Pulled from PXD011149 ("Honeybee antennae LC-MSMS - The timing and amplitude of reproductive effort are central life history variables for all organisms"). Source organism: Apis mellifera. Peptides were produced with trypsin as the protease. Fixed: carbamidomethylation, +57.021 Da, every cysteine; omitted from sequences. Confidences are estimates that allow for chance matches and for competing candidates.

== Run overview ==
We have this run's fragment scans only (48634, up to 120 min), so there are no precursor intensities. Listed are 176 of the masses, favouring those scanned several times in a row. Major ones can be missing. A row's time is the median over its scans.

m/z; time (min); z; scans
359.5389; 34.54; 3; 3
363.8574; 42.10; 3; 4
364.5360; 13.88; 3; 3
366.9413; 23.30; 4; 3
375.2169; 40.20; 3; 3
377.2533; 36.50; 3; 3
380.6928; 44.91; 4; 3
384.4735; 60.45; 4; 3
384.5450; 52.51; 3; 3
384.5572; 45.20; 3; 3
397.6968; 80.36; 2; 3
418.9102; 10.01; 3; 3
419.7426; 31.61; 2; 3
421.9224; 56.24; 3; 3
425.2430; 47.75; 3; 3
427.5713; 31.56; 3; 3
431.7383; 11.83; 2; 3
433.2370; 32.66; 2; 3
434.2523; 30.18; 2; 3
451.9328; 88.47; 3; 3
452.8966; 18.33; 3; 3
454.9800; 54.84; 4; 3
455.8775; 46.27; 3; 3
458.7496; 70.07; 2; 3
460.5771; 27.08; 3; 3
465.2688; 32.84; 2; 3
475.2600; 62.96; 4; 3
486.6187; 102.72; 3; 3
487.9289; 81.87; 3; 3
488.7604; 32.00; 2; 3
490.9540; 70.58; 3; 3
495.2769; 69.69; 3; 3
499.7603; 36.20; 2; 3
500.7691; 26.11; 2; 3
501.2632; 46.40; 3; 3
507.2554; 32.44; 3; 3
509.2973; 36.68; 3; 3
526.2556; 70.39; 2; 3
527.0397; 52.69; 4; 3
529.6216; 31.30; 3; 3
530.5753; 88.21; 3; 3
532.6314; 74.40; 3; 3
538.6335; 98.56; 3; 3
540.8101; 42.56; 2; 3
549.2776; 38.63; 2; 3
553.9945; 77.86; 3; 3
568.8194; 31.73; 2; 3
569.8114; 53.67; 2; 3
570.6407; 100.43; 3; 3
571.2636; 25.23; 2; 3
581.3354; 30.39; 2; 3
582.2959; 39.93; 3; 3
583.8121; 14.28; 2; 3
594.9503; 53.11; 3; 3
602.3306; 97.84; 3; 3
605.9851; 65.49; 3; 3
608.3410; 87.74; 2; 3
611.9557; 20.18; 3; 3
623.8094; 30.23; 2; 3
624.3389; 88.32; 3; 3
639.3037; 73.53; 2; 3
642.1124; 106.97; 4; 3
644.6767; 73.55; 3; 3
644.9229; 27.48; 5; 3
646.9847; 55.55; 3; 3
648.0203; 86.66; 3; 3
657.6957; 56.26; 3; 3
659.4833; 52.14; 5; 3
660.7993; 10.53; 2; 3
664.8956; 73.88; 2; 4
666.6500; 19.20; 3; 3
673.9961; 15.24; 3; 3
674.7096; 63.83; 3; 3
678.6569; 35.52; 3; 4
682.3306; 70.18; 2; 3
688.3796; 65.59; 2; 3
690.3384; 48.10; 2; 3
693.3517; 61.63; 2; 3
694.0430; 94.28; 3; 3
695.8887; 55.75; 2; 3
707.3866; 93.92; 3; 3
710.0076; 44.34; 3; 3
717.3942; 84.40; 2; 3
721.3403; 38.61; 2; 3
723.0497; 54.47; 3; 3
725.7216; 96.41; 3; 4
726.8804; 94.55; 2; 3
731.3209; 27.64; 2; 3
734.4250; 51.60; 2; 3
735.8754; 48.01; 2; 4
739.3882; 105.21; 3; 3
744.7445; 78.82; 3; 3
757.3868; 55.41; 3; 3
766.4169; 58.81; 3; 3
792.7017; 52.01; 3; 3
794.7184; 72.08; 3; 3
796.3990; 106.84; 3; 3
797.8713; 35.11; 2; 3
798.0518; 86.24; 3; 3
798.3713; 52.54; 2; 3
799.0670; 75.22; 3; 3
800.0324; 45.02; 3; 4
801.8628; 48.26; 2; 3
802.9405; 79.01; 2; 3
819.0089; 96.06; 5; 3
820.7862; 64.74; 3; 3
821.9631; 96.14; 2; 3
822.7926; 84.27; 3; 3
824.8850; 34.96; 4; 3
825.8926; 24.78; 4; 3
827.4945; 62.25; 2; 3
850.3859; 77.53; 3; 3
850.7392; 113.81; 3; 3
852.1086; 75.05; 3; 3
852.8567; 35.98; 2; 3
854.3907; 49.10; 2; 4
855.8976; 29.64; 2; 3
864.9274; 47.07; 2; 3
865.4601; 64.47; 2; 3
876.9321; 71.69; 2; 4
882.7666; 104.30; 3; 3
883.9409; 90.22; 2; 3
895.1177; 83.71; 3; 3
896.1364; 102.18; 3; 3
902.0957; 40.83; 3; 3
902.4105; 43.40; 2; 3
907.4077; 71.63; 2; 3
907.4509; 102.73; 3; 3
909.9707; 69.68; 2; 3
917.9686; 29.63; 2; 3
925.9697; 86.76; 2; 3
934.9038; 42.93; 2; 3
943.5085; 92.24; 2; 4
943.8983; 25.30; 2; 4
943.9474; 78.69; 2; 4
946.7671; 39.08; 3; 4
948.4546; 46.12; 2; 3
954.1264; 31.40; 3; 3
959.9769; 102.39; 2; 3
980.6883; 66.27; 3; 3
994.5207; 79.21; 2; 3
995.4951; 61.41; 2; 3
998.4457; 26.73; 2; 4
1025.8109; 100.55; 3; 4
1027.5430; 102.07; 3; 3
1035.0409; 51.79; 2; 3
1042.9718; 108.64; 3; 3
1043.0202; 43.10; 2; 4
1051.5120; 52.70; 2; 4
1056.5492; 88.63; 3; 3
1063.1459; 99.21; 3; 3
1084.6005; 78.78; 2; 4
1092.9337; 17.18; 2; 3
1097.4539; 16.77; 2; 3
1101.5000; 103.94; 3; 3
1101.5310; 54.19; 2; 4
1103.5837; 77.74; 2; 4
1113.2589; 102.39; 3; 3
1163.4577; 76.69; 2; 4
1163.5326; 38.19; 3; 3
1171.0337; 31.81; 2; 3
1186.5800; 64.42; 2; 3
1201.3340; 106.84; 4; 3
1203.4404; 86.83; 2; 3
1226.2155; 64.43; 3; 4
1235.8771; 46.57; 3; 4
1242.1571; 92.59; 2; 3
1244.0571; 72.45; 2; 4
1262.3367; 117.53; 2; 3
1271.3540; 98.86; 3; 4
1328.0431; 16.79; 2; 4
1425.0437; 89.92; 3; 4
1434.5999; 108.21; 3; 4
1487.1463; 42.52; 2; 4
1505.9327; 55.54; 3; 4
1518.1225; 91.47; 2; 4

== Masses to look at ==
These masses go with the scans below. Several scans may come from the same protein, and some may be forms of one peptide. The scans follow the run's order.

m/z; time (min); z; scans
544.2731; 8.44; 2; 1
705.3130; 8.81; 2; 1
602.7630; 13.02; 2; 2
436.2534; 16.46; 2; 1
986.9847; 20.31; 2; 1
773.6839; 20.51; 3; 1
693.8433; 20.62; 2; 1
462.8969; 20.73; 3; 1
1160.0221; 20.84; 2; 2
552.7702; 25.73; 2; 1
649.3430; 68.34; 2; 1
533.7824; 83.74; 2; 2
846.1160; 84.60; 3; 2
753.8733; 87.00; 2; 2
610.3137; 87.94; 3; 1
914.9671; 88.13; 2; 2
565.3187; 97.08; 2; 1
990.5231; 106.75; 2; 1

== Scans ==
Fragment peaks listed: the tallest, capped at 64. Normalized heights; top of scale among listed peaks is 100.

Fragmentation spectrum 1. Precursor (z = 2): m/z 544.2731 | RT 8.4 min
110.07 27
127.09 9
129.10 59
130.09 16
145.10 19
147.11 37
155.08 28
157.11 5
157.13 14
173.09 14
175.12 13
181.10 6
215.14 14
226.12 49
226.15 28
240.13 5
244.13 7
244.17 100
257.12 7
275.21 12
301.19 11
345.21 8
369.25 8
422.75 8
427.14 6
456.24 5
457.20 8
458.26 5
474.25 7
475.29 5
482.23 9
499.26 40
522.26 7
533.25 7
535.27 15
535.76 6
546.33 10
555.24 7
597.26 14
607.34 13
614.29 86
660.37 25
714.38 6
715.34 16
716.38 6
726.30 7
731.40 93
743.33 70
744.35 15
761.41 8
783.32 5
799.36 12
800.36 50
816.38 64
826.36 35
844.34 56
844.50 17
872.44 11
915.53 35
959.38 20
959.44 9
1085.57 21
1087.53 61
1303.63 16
Peak assignments: 147.11 = y1 +K | 244.17 = y2 +P | 345.21 = y3 +T | 474.25 = y4 +E | 499.26 = b4 | 614.29 = b5 +D | 743.33 = b6 +E | 129.10 = y1-H2O | 130.09 = y1-NH3 | 226.15 = y2-H2O | 456.24 = y4-H2O | 482.23 = b4-NH3 | 597.26 = b5-NH3 | 726.30 = b6-NH3 | 826.36 = b7-H2O | 715.34 = a6 | 535.27 = parent-H2O 2+ | 535.76 = parent-NH3 2+
Top hit: RINDDETPK
Match confidence: very high
Alternatives: none close

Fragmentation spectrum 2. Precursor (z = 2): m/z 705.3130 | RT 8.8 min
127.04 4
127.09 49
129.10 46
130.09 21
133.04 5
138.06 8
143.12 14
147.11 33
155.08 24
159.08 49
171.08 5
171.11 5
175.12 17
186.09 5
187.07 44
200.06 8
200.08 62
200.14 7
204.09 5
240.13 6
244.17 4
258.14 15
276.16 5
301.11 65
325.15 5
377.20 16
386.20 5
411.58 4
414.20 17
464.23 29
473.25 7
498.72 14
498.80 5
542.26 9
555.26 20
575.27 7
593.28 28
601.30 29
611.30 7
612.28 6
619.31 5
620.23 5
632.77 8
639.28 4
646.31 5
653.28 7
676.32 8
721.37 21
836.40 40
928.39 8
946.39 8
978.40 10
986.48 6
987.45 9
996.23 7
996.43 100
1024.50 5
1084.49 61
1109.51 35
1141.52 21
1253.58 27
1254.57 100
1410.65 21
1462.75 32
Peak assignments: 147.11 = y1 +K | 276.16 = y2 +E | 377.20 = y3 +T | 464.23 = y4 +S | 593.28 = y5 +E | 721.37 = y6 +K | 836.40 = y7 +D | 996.43 = y8 +C | 498.72 = y8 2+ | 1109.51 = y9 +L | 555.26 = y9 2+ | 612.28 = y10 2+ +N | 187.07 = b2 +DA | 301.11 = b3 +N | 414.20 = b4 +L | 946.39 = b8 | 129.10 = y1-H2O | 130.09 = y1-NH3 | 258.14 = y2-H2O | 575.27 = y5-H2O | 639.28 = y11-NH3 2+ | 928.39 = b8-H2O | 159.08 = a2 | 386.20 = a4 | 186.09 = int. AN | 133.04 = imm(C(cam))
Top hit: DANLCDKESTEK
Match confidence: very high
Alternatives: none close

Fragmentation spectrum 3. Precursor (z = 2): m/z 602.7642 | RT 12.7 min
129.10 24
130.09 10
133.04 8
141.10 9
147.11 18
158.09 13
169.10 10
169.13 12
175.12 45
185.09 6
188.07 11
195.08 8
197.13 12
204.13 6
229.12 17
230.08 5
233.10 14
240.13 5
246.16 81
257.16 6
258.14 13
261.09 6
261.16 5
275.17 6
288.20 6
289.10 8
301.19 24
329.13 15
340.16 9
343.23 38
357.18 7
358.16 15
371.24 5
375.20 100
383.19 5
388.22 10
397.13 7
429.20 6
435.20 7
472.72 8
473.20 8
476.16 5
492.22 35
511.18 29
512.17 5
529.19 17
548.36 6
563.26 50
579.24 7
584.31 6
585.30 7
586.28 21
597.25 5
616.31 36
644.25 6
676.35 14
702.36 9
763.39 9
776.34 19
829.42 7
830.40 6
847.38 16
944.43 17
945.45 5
Peak assignments: 147.11 = y1 +K | 204.13 = y2 +G | 301.19 = y3 +P | 388.22 = y4 +S | 616.31 = y6 +PM | 776.34 = y7 +C | 847.38 = y8 +A | 944.43 = y9 +P | 472.72 = y9 2+ | 261.09 = b2 +ME | 129.10 = y1-H2O | 130.09 = y1-NH3 | 233.10 = a2 | 133.04 = imm(C(cam))
Top hit: MEPACPMSPGK
Match confidence: very high
Alternatives: none close

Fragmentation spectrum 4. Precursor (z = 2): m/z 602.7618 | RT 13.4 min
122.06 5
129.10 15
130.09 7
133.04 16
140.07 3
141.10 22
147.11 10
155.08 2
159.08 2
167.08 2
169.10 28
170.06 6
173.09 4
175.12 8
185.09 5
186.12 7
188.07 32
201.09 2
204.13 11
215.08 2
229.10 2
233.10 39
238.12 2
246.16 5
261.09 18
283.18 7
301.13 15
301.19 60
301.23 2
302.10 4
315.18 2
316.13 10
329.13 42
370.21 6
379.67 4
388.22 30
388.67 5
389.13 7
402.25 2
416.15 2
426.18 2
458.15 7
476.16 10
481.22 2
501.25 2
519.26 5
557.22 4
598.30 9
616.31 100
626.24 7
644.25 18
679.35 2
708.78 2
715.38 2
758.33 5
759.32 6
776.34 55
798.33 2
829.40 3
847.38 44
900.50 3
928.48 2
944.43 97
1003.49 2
Same precursor as scan 3. The peaks in common include scan 3's y1, y2, y3, y4, y6, y7, y8 and y9.
Peak assignments: 147.11 = y1 +K | 204.13 = y2 +G | 301.19 = y3 +P | 388.22 = y4 +S | 519.26 = y5 +M | 616.31 = y6 +P | 776.34 = y7 +C | 388.67 = y7 2+ | 847.38 = y8 +A | 944.43 = y9 +P | 261.09 = b2 +ME | 129.10 = y1-H2O | 130.09 = y1-NH3 | 186.12 = y2-H2O | 283.18 = y3-H2O | 370.21 = y4-H2O | 501.25 = y5-H2O | 598.30 = y6-H2O | 758.33 = y7-H2O | 759.32 = y7-NH3 | 379.67 = y7-H2O 2+ | 233.10 = a2 | 141.10 = int. PA-CO | 155.08 = int. PG | 167.08 = int. SP-H2O | 169.10 = int. PA | 185.09 = int. SP | 229.10 = int. PM | 316.13 = int. PMS | 329.13 = int. PAC | 389.13 = int. CPM | 426.18 = int. PACP | 476.16 = int. CPMS | 557.22 = int. PACPM | 644.25 = int. PACPMS | 133.04 = imm(C(cam))
Top hit: MEPACPMSPGK
Match confidence: very high
Alternatives: none close

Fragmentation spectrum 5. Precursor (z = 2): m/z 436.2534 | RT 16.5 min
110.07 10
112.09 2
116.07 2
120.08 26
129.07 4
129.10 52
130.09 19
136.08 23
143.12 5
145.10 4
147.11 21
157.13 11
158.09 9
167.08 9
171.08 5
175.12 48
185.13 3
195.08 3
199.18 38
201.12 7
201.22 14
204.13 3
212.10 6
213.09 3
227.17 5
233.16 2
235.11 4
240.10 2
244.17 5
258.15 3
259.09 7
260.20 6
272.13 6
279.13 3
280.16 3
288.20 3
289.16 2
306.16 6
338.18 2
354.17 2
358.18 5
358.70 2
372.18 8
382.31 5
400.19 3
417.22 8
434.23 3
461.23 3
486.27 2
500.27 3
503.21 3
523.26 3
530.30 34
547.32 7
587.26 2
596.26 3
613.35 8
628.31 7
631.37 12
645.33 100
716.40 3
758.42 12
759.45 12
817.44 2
Peak assignments: 175.12 = y1 +R | 289.16 = y2 +N | 417.22 = y3 +Q | 530.30 = y4 +I | 645.33 = y5 +D | 227.17 = b2 +LI | 158.09 = y1-NH3 | 272.13 = y2-NH3 | 400.19 = y3-NH3 | 628.31 = y5-NH3 | 199.18 = a2 | 112.09 = imm(R-NH3)
Top hit: LIDIQNR
Match confidence: very high
Alternatives: none close

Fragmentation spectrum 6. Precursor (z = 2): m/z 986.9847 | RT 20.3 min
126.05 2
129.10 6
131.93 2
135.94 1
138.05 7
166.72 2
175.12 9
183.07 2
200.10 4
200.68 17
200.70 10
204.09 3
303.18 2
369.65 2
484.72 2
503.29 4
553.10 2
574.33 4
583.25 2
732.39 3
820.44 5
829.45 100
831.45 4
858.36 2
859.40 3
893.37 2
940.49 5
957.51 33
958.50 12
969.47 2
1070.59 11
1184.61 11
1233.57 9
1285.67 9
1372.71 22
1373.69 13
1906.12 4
Peak assignments: 175.12 = y1 +R | 303.18 = y2 +Q | 503.29 = y4 +SL | 574.33 = y5 +A | 732.39 = y7 +SA | 829.45 = y8 +P | 957.51 = y9 +Q | 1070.59 = y10 +I | 1285.67 = y12 +TN | 1372.71 = y13 +S | 200.10 = b2 +AQ | 940.49 = y9-NH3 | 183.07 = b2-NH3 | 583.25 = b6-H2O
Top hit: AQEGSQSTNIQPSAASLQR
Match confidence: very high
Alternatives: none close

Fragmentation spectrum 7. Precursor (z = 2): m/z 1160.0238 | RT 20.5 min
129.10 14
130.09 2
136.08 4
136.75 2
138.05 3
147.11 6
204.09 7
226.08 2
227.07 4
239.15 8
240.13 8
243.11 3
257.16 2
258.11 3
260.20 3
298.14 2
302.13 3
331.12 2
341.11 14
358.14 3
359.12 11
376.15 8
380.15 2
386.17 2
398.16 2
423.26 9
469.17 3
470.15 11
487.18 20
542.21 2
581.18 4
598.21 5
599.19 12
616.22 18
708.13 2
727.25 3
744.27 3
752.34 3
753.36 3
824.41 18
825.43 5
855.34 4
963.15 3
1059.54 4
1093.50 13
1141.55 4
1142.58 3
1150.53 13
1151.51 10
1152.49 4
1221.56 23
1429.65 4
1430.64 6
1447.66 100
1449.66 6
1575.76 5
Peak assignments: 147.11 = y1 +K | 260.20 = y2 +I | 423.26 = y3 +Y | 753.36 = y6 +NSE | 824.41 = y7 +A | 1093.50 = y10 +PGD | 1150.53 = y11 +G | 1221.56 = y12 +A | 1447.66 = y14 +PE | 1575.76 = y15 +K | 359.12 = b3 +(ac)-SDN | 487.18 = b4 +Q | 616.22 = b5 +E | 744.27 = b6 +Q | 129.10 = y1-H2O | 130.09 = y1-NH3 | 1429.65 = y14-H2O | 1430.64 = y14-NH3 | 227.07 = b2-H2O | 341.11 = b3-H2O | 469.17 = b4-H2O | 470.15 = b4-NH3 | 598.21 = b5-H2O | 599.19 = b5-NH3 | 727.25 = b6-NH3 | 855.34 = b7-NH3 | 1152.49 = b10-NH3 | 331.12 = a3 | 1151.51 = parent-NH3 2+ | 243.11 = int. NQ | 257.16 = int. QK | 258.11 = int. QE | 298.14 = int. PEA | 358.14 = int. DNQ | 386.17 = int. QEQ | 542.21 = int. PGDANS | 136.08 = imm(Y)
Top hit: (ac)-SDNQEQKPEAGPGDANSEYIK
Match confidence: very high
Alternatives: none close

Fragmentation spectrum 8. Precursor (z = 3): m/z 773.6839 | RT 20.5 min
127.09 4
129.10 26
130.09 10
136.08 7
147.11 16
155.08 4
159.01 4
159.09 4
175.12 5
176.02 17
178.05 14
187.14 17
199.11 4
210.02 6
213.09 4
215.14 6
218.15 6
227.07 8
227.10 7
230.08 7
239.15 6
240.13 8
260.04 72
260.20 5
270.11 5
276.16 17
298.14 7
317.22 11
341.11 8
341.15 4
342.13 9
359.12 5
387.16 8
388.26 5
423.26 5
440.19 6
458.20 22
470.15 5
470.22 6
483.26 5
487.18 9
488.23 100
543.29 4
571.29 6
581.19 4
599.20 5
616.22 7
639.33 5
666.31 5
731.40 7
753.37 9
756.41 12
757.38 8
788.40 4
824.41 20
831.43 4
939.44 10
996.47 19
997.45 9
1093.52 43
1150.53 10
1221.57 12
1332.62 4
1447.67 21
The same neutral mass as scan 7, in a different charge state and at about the same time. Shared peaks include scan 7's y2, y3, y6, y7, y10, y11, y12 and y14.
Peak assignments: 147.11 = y1 +K | 260.20 = y2 +I | 423.26 = y3 +Y | 639.33 = y5 +SE | 753.37 = y6 +N | 824.41 = y7 +A | 939.44 = y8 +D | 470.22 = y8 2+ | 996.47 = y9 +G | 1093.52 = y10 +P | 1150.53 = y11 +G | 1221.57 = y12 +A | 1447.67 = y14 +PE | 359.12 = b3 +(ac)-SDN | 487.18 = b4 +Q | 616.22 = b5 +E | 129.10 = y1-H2O | 130.09 = y1-NH3 | 1332.62 = y13-H2O | 227.07 = b2-H2O | 341.11 = b3-H2O | 470.15 = b4-NH3 | 599.20 = b5-NH3 | 270.11 = int. PGD | 298.14 = int. PEA | 136.08 = imm(Y)
Top hit: (ac)-SDNQEQKPEAGPGDANSEYIK
Match confidence: very high
Alternatives: none close

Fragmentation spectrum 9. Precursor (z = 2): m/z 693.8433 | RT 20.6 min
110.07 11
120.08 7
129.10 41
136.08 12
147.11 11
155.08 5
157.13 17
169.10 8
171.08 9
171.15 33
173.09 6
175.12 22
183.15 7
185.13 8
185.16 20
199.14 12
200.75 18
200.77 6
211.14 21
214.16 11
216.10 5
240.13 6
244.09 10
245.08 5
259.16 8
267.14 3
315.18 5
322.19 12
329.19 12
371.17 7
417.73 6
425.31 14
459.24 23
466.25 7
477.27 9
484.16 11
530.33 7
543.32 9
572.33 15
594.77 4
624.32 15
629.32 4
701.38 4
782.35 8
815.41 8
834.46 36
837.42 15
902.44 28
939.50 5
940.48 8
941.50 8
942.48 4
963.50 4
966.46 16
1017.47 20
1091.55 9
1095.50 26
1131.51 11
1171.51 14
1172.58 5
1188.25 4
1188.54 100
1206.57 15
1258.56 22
Peak assignments: 175.12 = y1 +R | 322.19 = y2 +F | 459.24 = y3 +H | 572.33 = y4 +I | 701.38 = y5 +E | 815.41 = y6 +N | 902.44 = y7 +S | 1017.47 = y8 +D | 1131.51 = y9 +N | 1188.54 = y10 +G | 594.77 = y10 2+ | 199.14 = b2 +VV | 1171.51 = y10-NH3 | 171.15 = a2 | 110.07 = imm(H) | 120.08 = imm(F)
Top hit: VVGNDSNEIHFR
Match confidence: very high
Alternatives: none close

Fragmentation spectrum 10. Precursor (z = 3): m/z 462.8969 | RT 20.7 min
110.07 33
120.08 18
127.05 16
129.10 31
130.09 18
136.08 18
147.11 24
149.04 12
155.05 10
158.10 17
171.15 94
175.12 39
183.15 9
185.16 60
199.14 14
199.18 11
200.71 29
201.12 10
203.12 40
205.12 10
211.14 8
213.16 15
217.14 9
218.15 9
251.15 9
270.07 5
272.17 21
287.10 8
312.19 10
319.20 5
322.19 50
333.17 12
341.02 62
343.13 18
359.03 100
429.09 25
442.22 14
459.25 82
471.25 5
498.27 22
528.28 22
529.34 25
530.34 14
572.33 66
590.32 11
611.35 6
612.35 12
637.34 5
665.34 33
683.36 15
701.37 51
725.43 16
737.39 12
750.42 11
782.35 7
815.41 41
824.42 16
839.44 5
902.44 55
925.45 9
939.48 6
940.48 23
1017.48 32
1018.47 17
Same neutral mass as scan 9, in a different charge state and at about the same time. The peaks in common include scan 9's y1, y2, y3, y4, y5, y6, y7 and y8.
Peak assignments: 175.12 = y1 +R | 322.19 = y2 +F | 459.25 = y3 +H | 572.33 = y4 +I | 701.37 = y5 +E | 815.41 = y6 +N | 902.44 = y7 +S | 1017.48 = y8 +D | 199.14 = b2 +VV | 442.22 = y3-NH3 | 683.36 = y5-H2O | 171.15 = a2 | 287.10 = int. GND | 110.07 = imm(H) | 120.08 = imm(F)
Top hit: VVGNDSNEIHFR
Match confidence: very high
Alternatives: none close

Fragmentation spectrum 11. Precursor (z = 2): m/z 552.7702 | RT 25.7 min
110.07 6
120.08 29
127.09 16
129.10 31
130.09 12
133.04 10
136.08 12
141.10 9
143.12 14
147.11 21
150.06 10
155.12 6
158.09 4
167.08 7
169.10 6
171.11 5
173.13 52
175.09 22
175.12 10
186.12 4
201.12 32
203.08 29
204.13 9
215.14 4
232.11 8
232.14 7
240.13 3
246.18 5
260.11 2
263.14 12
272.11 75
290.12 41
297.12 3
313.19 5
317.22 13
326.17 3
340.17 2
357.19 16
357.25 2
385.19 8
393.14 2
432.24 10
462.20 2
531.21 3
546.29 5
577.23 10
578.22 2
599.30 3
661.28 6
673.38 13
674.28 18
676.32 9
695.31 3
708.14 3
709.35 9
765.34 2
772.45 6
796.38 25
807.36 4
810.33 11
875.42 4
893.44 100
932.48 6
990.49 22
Peak assignments: nothing assigned
Top hit: unidentified

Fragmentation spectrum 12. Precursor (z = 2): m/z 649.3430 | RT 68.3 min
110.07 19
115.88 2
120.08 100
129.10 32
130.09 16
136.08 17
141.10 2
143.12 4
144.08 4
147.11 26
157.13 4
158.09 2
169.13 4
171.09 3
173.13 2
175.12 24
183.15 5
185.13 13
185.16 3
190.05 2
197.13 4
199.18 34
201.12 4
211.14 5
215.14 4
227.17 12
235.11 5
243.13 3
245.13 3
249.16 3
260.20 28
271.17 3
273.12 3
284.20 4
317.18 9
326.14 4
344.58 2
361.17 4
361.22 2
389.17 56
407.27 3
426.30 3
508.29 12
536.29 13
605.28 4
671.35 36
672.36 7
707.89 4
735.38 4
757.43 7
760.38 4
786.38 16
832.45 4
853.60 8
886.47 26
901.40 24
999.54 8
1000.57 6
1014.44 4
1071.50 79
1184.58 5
Peak assignments: 175.12 = y1 +R | 508.29 = y4 +GYL | 671.35 = y5 +Y | 786.38 = y6 +D | 901.40 = y7 +D | 1071.50 = y9 +GI | 1184.58 = y10 +L | 227.17 = b2 +IL | 284.20 = b3 +G | 158.09 = y1-NH3 | 271.17 = y2-NH3 | 199.18 = a2 | 136.08 = imm(Y)
Top hit: ILGIDDYGYLR
Match confidence: very high
Alternatives: none close

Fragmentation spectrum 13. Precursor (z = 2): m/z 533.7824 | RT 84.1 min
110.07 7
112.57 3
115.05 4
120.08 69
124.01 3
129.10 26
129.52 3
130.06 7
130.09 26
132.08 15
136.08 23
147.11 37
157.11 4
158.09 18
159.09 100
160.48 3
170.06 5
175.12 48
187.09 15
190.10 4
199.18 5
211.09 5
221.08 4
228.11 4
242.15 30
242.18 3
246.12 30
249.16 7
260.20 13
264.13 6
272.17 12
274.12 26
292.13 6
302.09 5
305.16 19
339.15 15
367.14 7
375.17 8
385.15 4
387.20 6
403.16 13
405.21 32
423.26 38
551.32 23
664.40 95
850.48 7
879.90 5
Peak assignments: 147.11 = y1 +K | 260.20 = y2 +I | 423.26 = y3 +Y | 551.32 = y4 +Q | 664.40 = y5 +I | 850.48 = y6 +W | 403.16 = b3 +(ac)-SSW | 129.10 = y1-H2O | 130.09 = y1-NH3 | 385.15 = b3-H2O | 375.17 = a3 | 242.15 = int. IQ | 246.12 = int. SW-CO | 264.13 = int. QY-CO | 274.12 = int. SW | 292.13 = int. QY | 387.20 = int. SWI | 405.21 = int. IQY | 136.08 = imm(Y) | 159.09 = imm(W)
Top hit: (ac)-SSWIQYIK
Match confidence: high
Alternatives: none close

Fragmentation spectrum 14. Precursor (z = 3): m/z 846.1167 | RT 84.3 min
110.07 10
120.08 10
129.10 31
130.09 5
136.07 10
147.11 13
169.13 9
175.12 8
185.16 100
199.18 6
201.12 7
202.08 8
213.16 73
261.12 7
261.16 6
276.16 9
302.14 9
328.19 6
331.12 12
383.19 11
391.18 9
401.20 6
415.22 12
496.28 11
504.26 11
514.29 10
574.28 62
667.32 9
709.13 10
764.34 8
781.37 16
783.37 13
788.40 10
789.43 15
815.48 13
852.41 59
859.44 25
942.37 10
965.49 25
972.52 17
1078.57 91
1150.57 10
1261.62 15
Peak assignments: 147.11 = y1 +K | 261.16 = y3 +GG | 574.28 = y6 +PES | 859.44 = y9 +ATL | 972.52 = y10 +L | 213.16 = b2 +VL | 129.10 = y1-H2O | 130.09 = y1-NH3 | 185.16 = a2 | 202.08 = int. SGG | 331.12 = int. ESGG | 110.07 = imm(H)
Top hit: VLGTEETWHTPSILLATLPESGGK
Match confidence: high
Alternatives: none close
Likely also present: VIVDSVLIANYLDEK/2 at m/z 845.97, with 276.16 = y2 | 391.18 = y3 | 504.26 = y4 | 514.29 = b5 | 781.37 = y6 | 852.41 = y7 | 965.49 = y8

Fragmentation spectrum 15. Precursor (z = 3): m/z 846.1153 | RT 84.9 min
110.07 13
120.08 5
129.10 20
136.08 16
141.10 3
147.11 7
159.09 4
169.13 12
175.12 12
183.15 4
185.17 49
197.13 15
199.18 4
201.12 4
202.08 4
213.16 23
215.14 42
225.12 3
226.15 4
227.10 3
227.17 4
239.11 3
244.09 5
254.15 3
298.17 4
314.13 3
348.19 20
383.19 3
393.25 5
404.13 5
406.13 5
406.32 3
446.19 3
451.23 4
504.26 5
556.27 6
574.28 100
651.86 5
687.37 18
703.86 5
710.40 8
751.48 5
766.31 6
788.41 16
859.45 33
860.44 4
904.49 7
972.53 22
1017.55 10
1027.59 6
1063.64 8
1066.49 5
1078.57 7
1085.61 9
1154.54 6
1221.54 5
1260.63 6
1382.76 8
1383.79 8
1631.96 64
The same precursor as scan 14. Recurring here: scan 14's b2, y1, y6, y9 and y10.
Peak assignments: 147.11 = y1 +K | 348.19 = y4 +SGG | 574.28 = y6 +PE | 687.37 = y7 +L | 788.41 = y8 +T | 859.45 = y9 +A | 972.53 = y10 +L | 1085.61 = y11 +L | 213.16 = b2 +VL | 1154.54 = b10 | 129.10 = y1-H2O | 556.27 = y6-H2O | 185.17 = a2 | 197.13 = int. TL-H2O | 199.18 = int. IL-CO | 201.12 = int. SI | 202.08 = int. SGG | 215.14 = int. TL | 227.10 = int. PE | 227.17 = int. IL | 239.11 = int. HT | 298.17 = int. PSI | 314.13 = int. PES | 110.07 = imm(H) | 159.09 = imm(W)
Top hit: VLGTEETWHTPSILLATLPESGGK
Match confidence: high
Alternatives: none close

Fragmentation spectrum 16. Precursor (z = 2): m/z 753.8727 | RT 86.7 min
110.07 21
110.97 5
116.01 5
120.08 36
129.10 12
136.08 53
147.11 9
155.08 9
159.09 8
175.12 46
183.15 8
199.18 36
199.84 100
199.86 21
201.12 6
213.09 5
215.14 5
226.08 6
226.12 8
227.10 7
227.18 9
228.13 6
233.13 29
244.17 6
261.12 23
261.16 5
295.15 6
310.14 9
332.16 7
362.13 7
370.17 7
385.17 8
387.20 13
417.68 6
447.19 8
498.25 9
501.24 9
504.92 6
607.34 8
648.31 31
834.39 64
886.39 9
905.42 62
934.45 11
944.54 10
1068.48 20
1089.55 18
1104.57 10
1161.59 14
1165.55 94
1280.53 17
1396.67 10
Peak assignments: 175.12 = y1 +R | 387.20 = y3 +PD | 501.24 = y4 +N | 648.31 = y5 +F | 834.39 = y6 +W | 905.42 = y7 +A | 1068.48 = y8 +Y | 1165.55 = y9 +P | 227.18 = b2 +IL | 370.17 = y3-NH3 | 199.18 = a2 | 213.09 = int. DP | 233.13 = int. PY-CO | 261.12 = int. PY | 332.16 = int. PYA | 447.19 = int. DPYA | 120.08 = imm(F) | 136.08 = imm(Y) | 159.09 = imm(W)
Top hit: ILDPYAWFNPDR
Match confidence: very high
Alternatives: none close

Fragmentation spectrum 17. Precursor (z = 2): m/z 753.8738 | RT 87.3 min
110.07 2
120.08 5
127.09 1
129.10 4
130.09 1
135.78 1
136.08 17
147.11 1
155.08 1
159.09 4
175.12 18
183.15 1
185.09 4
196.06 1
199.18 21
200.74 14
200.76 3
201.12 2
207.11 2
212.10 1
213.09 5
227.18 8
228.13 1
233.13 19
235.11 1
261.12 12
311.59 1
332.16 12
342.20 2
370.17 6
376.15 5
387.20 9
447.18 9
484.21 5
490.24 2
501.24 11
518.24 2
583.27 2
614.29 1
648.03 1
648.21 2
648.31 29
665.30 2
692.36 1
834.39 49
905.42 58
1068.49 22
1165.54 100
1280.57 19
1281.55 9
The same precursor as scan 16. Shared peaks include that scan's y1, y3, y4, y5, y6, y7, y8 and y9.
Peak assignments: 175.12 = y1 +R | 387.20 = y3 +PD | 501.24 = y4 +N | 648.31 = y5 +F | 834.39 = y6 +W | 905.42 = y7 +A | 1068.49 = y8 +Y | 1165.54 = y9 +P | 583.27 = y9 2+ | 1280.57 = y10 +D | 227.18 = b2 +IL | 342.20 = b3 +D | 370.17 = y3-NH3 | 484.21 = y4-NH3 | 199.18 = a2 | 185.09 = int. DP-CO | 207.11 = int. YA-CO | 212.10 = int. NP | 213.09 = int. DP | 233.13 = int. PY-CO | 235.11 = int. YA | 261.12 = int. PY | 332.16 = int. PYA | 376.15 = int. DPY | 447.18 = int. DPYA | 518.24 = int. PYAW | 665.30 = int. PYAWF | 120.08 = imm(F) | 136.08 = imm(Y) | 159.09 = imm(W)
Top hit: ILDPYAWFNPDR
Match confidence: very high
Alternatives: none close

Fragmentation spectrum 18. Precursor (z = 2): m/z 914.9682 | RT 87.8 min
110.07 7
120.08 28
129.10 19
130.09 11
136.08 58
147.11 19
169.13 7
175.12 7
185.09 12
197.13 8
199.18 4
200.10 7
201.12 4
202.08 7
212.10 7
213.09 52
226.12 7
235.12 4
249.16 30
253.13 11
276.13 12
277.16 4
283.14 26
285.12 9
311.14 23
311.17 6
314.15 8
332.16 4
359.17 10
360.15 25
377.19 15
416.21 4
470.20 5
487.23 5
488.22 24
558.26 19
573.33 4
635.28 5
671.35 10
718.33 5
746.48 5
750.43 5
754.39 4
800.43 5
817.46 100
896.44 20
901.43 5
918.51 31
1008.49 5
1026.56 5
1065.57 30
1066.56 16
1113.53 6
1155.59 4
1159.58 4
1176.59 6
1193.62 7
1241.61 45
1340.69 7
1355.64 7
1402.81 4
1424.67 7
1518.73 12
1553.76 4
Peak assignments: 147.11 = y1 +K | 573.33 = y5 | 817.46 = y7 +PF | 918.51 = y8 +T | 1065.57 = y9 +F | 1193.62 = y10 +Q | 1340.69 = y11 +F | 277.16 = b2 +YL | 129.10 = y1-H2O | 130.09 = y1-NH3 | 800.43 = y7-NH3 | 1176.59 = y10-NH3 | 249.16 = a2 | 314.15 = int. NQA | 359.17 = int. PFN | 360.15 = int. PDF | 487.23 = int. PFNQ | 488.22 = int. PDFQ | 558.26 = int. PFNQA | 635.28 = int. PDFQF | 671.35 = int. PFNQAI | 120.08 = imm(F) | 136.08 = imm(Y)
Top hit: YLPDFQFTPFNQAIK
Match confidence: very high
Alternatives: none close

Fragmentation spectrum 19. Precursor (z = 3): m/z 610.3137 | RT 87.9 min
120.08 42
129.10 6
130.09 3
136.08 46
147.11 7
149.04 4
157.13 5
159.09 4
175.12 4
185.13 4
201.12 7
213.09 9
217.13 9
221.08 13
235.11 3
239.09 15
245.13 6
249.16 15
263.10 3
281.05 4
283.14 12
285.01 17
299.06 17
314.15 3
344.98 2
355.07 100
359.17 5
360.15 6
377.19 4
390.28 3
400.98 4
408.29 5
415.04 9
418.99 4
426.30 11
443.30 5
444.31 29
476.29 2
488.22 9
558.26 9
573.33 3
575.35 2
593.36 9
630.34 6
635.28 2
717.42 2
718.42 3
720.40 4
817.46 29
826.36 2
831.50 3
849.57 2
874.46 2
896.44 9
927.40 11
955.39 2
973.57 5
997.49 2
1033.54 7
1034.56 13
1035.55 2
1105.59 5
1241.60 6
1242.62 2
Same neutral mass as scan 18, in a different charge state and at about the same time. The peaks in common include that scan's y1, y5 and y7.
Peak assignments: 147.11 = y1 +K | 573.33 = y5 | 720.40 = y6 +F | 817.46 = y7 +P | 129.10 = y1-H2O | 130.09 = y1-NH3 | 249.16 = a2 | 314.15 = int. NQA | 359.17 = int. PFN | 360.15 = int. PDF | 488.22 = int. PDFQ | 558.26 = int. PFNQA | 635.28 = int. PDFQF | 120.08 = imm(F) | 136.08 = imm(Y)
Top hit: YLPDFQFTPFNQAIK
Match confidence: high
Alternatives: none close

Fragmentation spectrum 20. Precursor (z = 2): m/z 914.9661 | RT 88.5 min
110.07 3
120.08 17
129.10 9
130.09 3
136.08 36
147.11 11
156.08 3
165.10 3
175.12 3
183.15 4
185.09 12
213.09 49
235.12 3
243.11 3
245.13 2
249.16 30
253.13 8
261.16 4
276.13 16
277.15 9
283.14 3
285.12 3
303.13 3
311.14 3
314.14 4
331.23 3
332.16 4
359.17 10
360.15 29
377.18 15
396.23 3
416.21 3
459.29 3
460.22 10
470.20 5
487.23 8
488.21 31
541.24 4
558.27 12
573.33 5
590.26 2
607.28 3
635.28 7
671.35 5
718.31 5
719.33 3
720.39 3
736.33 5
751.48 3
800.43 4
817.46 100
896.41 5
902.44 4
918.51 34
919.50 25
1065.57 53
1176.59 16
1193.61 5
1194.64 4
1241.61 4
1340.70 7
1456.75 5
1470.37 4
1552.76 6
Same neutral mass as scan 19, at another charge. The peaks in common include that scan's y1, y5, y6 and y7.
Peak assignments: 147.11 = y1 +K | 331.23 = y3 +AI | 459.29 = y4 +Q | 573.33 = y5 +N | 720.39 = y6 +F | 817.46 = y7 +P | 918.51 = y8 +T | 1065.57 = y9 +F | 1193.61 = y10 +Q | 1340.70 = y11 +F | 1552.76 = y13 +PD | 277.15 = b2 +YL | 129.10 = y1-H2O | 130.09 = y1-NH3 | 800.43 = y7-NH3 | 1176.59 = y10-NH3 | 249.16 = a2 | 185.09 = int. PD-CO | 213.09 = int. PD | 243.11 = int. NQ | 245.13 = int. PF | 276.13 = int. FQ | 314.14 = int. NQA | 359.17 = int. PFN | 360.15 = int. PDF | 377.18 = int. QFT | 460.22 = int. TPFN | 487.23 = int. PFNQ | 488.21 = int. PDFQ | 558.27 = int. PFNQA | 635.28 = int. PDFQF | 671.35 = int. PFNQAI | 736.33 = int. PDFQFT | 120.08 = imm(F) | 136.08 = imm(Y)
Top hit: YLPDFQFTPFNQAIK
Match confidence: very high
Alternatives: none close

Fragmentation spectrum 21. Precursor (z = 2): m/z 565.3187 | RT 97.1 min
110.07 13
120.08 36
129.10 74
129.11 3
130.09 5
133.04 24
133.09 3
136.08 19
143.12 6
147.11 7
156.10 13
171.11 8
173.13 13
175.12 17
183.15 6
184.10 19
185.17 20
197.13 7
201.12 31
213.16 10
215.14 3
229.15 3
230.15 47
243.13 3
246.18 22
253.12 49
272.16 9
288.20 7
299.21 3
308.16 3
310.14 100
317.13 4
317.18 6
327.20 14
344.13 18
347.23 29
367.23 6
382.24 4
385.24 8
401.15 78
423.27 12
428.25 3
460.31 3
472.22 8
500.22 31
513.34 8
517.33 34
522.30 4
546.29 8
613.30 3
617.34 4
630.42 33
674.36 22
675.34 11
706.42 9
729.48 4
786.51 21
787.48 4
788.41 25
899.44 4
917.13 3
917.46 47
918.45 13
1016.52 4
Peak assignments: nothing assigned
Top hit: unidentified

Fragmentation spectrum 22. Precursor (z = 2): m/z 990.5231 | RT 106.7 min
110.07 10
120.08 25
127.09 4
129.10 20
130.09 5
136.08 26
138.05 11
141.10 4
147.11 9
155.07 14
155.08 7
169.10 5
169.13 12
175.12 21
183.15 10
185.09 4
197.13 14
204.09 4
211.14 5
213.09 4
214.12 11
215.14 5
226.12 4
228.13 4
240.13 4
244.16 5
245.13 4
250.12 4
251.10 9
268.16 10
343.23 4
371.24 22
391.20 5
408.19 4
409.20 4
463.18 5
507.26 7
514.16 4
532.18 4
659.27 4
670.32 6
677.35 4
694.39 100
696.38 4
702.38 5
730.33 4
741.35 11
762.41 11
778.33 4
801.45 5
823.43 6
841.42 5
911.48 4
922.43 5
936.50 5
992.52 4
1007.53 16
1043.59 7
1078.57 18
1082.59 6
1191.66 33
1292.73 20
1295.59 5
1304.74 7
Peak assignments: 175.12 = y1 +R | 371.24 = y3 +PV | 694.39 = y6 +PPE | 823.43 = y7 +E | 936.50 = y8 +L | 1007.53 = y9 +A | 1078.57 = y10 +A | 1191.66 = y11 +L | 1304.74 = y12 +I | 214.12 = b2 +NV | 677.35 = y6-NH3 | 659.27 = b6-NH3 | 169.13 = int. PV-CO | 197.13 = int. PV | 463.18 = int. FDEA | 120.08 = imm(F)
Top hit: NVFDEAILAALEPPEPVR
Match confidence: very high
Alternatives: none close

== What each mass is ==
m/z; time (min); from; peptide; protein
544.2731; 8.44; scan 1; RINDDETPK; Small ubiquitin-related modifier (A0A7M7TF00)
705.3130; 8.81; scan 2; DANLCDKESTEK; GDP-L-fucose synthase (A0A7M7RBD6)
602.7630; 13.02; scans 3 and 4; MEPACPMSPGK; Reticulon-like protein (A0A7M7GP36)
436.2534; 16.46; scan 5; LIDIQNR; GDP-L-fucose synthase (A0A7M7RBD6)
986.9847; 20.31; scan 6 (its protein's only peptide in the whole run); AQEGSQSTNIQPSAASLQR; MAP kinase-activating death domain protein (A0A7M7MUL6) (rests on one peptide)
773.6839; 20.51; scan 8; (ac)-SDNQEQKPEAGPGDANSEYIK; Small ubiquitin-related modifier (A0A7M7TF00)
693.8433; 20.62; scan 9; VVGNDSNEIHFR; Small ubiquitin-related modifier (A0A7M7TF00)
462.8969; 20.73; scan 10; VVGNDSNEIHFR; Small ubiquitin-related modifier (A0A7M7TF00)
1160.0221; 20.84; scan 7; (ac)-SDNQEQKPEAGPGDANSEYIK; Small ubiquitin-related modifier (A0A7M7TF00)
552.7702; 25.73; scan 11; unknown; -
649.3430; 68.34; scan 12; ILGIDDYGYLR; Biotin--protein ligase isoform X1 (A0A7M7R5B1)
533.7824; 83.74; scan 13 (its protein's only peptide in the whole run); (ac)-SSWIQYIK; Signal peptidase complex subunit 1 (A0A7M7H5I3) (rests on one peptide)
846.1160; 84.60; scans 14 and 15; VLGTEETWHTPSILLATLPESGGK; Biotin--protein ligase isoform X1 (A0A7M7R5B1)
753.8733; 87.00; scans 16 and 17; ILDPYAWFNPDR; Reticulon-like protein (A0A7M7GP36)
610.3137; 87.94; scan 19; YLPDFQFTPFNQAIK; GDP-L-fucose synthase (A0A7M7RBD6)
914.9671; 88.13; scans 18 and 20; YLPDFQFTPFNQAIK; GDP-L-fucose synthase (A0A7M7RBD6)
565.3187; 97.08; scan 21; unknown; -
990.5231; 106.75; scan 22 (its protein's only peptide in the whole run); NVFDEAILAALEPPEPVR; Cdc42 homolog (A0A7M7MW98) (rests on one peptide)

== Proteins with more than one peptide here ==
- Scans 1, 7, 8, 9 and 10: 3 peptides of Small ubiquitin-related modifier (409308, A0A7M7TF00). These scans cover residues 2-22, 25-36 and 69-77 of its 98 residues.
- Scans 2, 5, 18, 19 and 20: 3 peptides of GDP-L-fucose synthase (LOC552755, A0A7M7RBD6). These scans cover residues 58-69, 162-168 and 309-323 of its 338 residues.
- Scans 3, 4, 16 and 17: 2 peptides of Reticulon-like protein (102656074, A0A7M7GP36). These scans cover residues 3-13 and 39-50 of its 245 residues.
- Scans 12, 14 and 15: 2 peptides of Biotin--protein ligase isoform X1 (LOC411759, A0A7M7R5B1). These scans cover residues 563-586 and 943-953 of its 981 residues.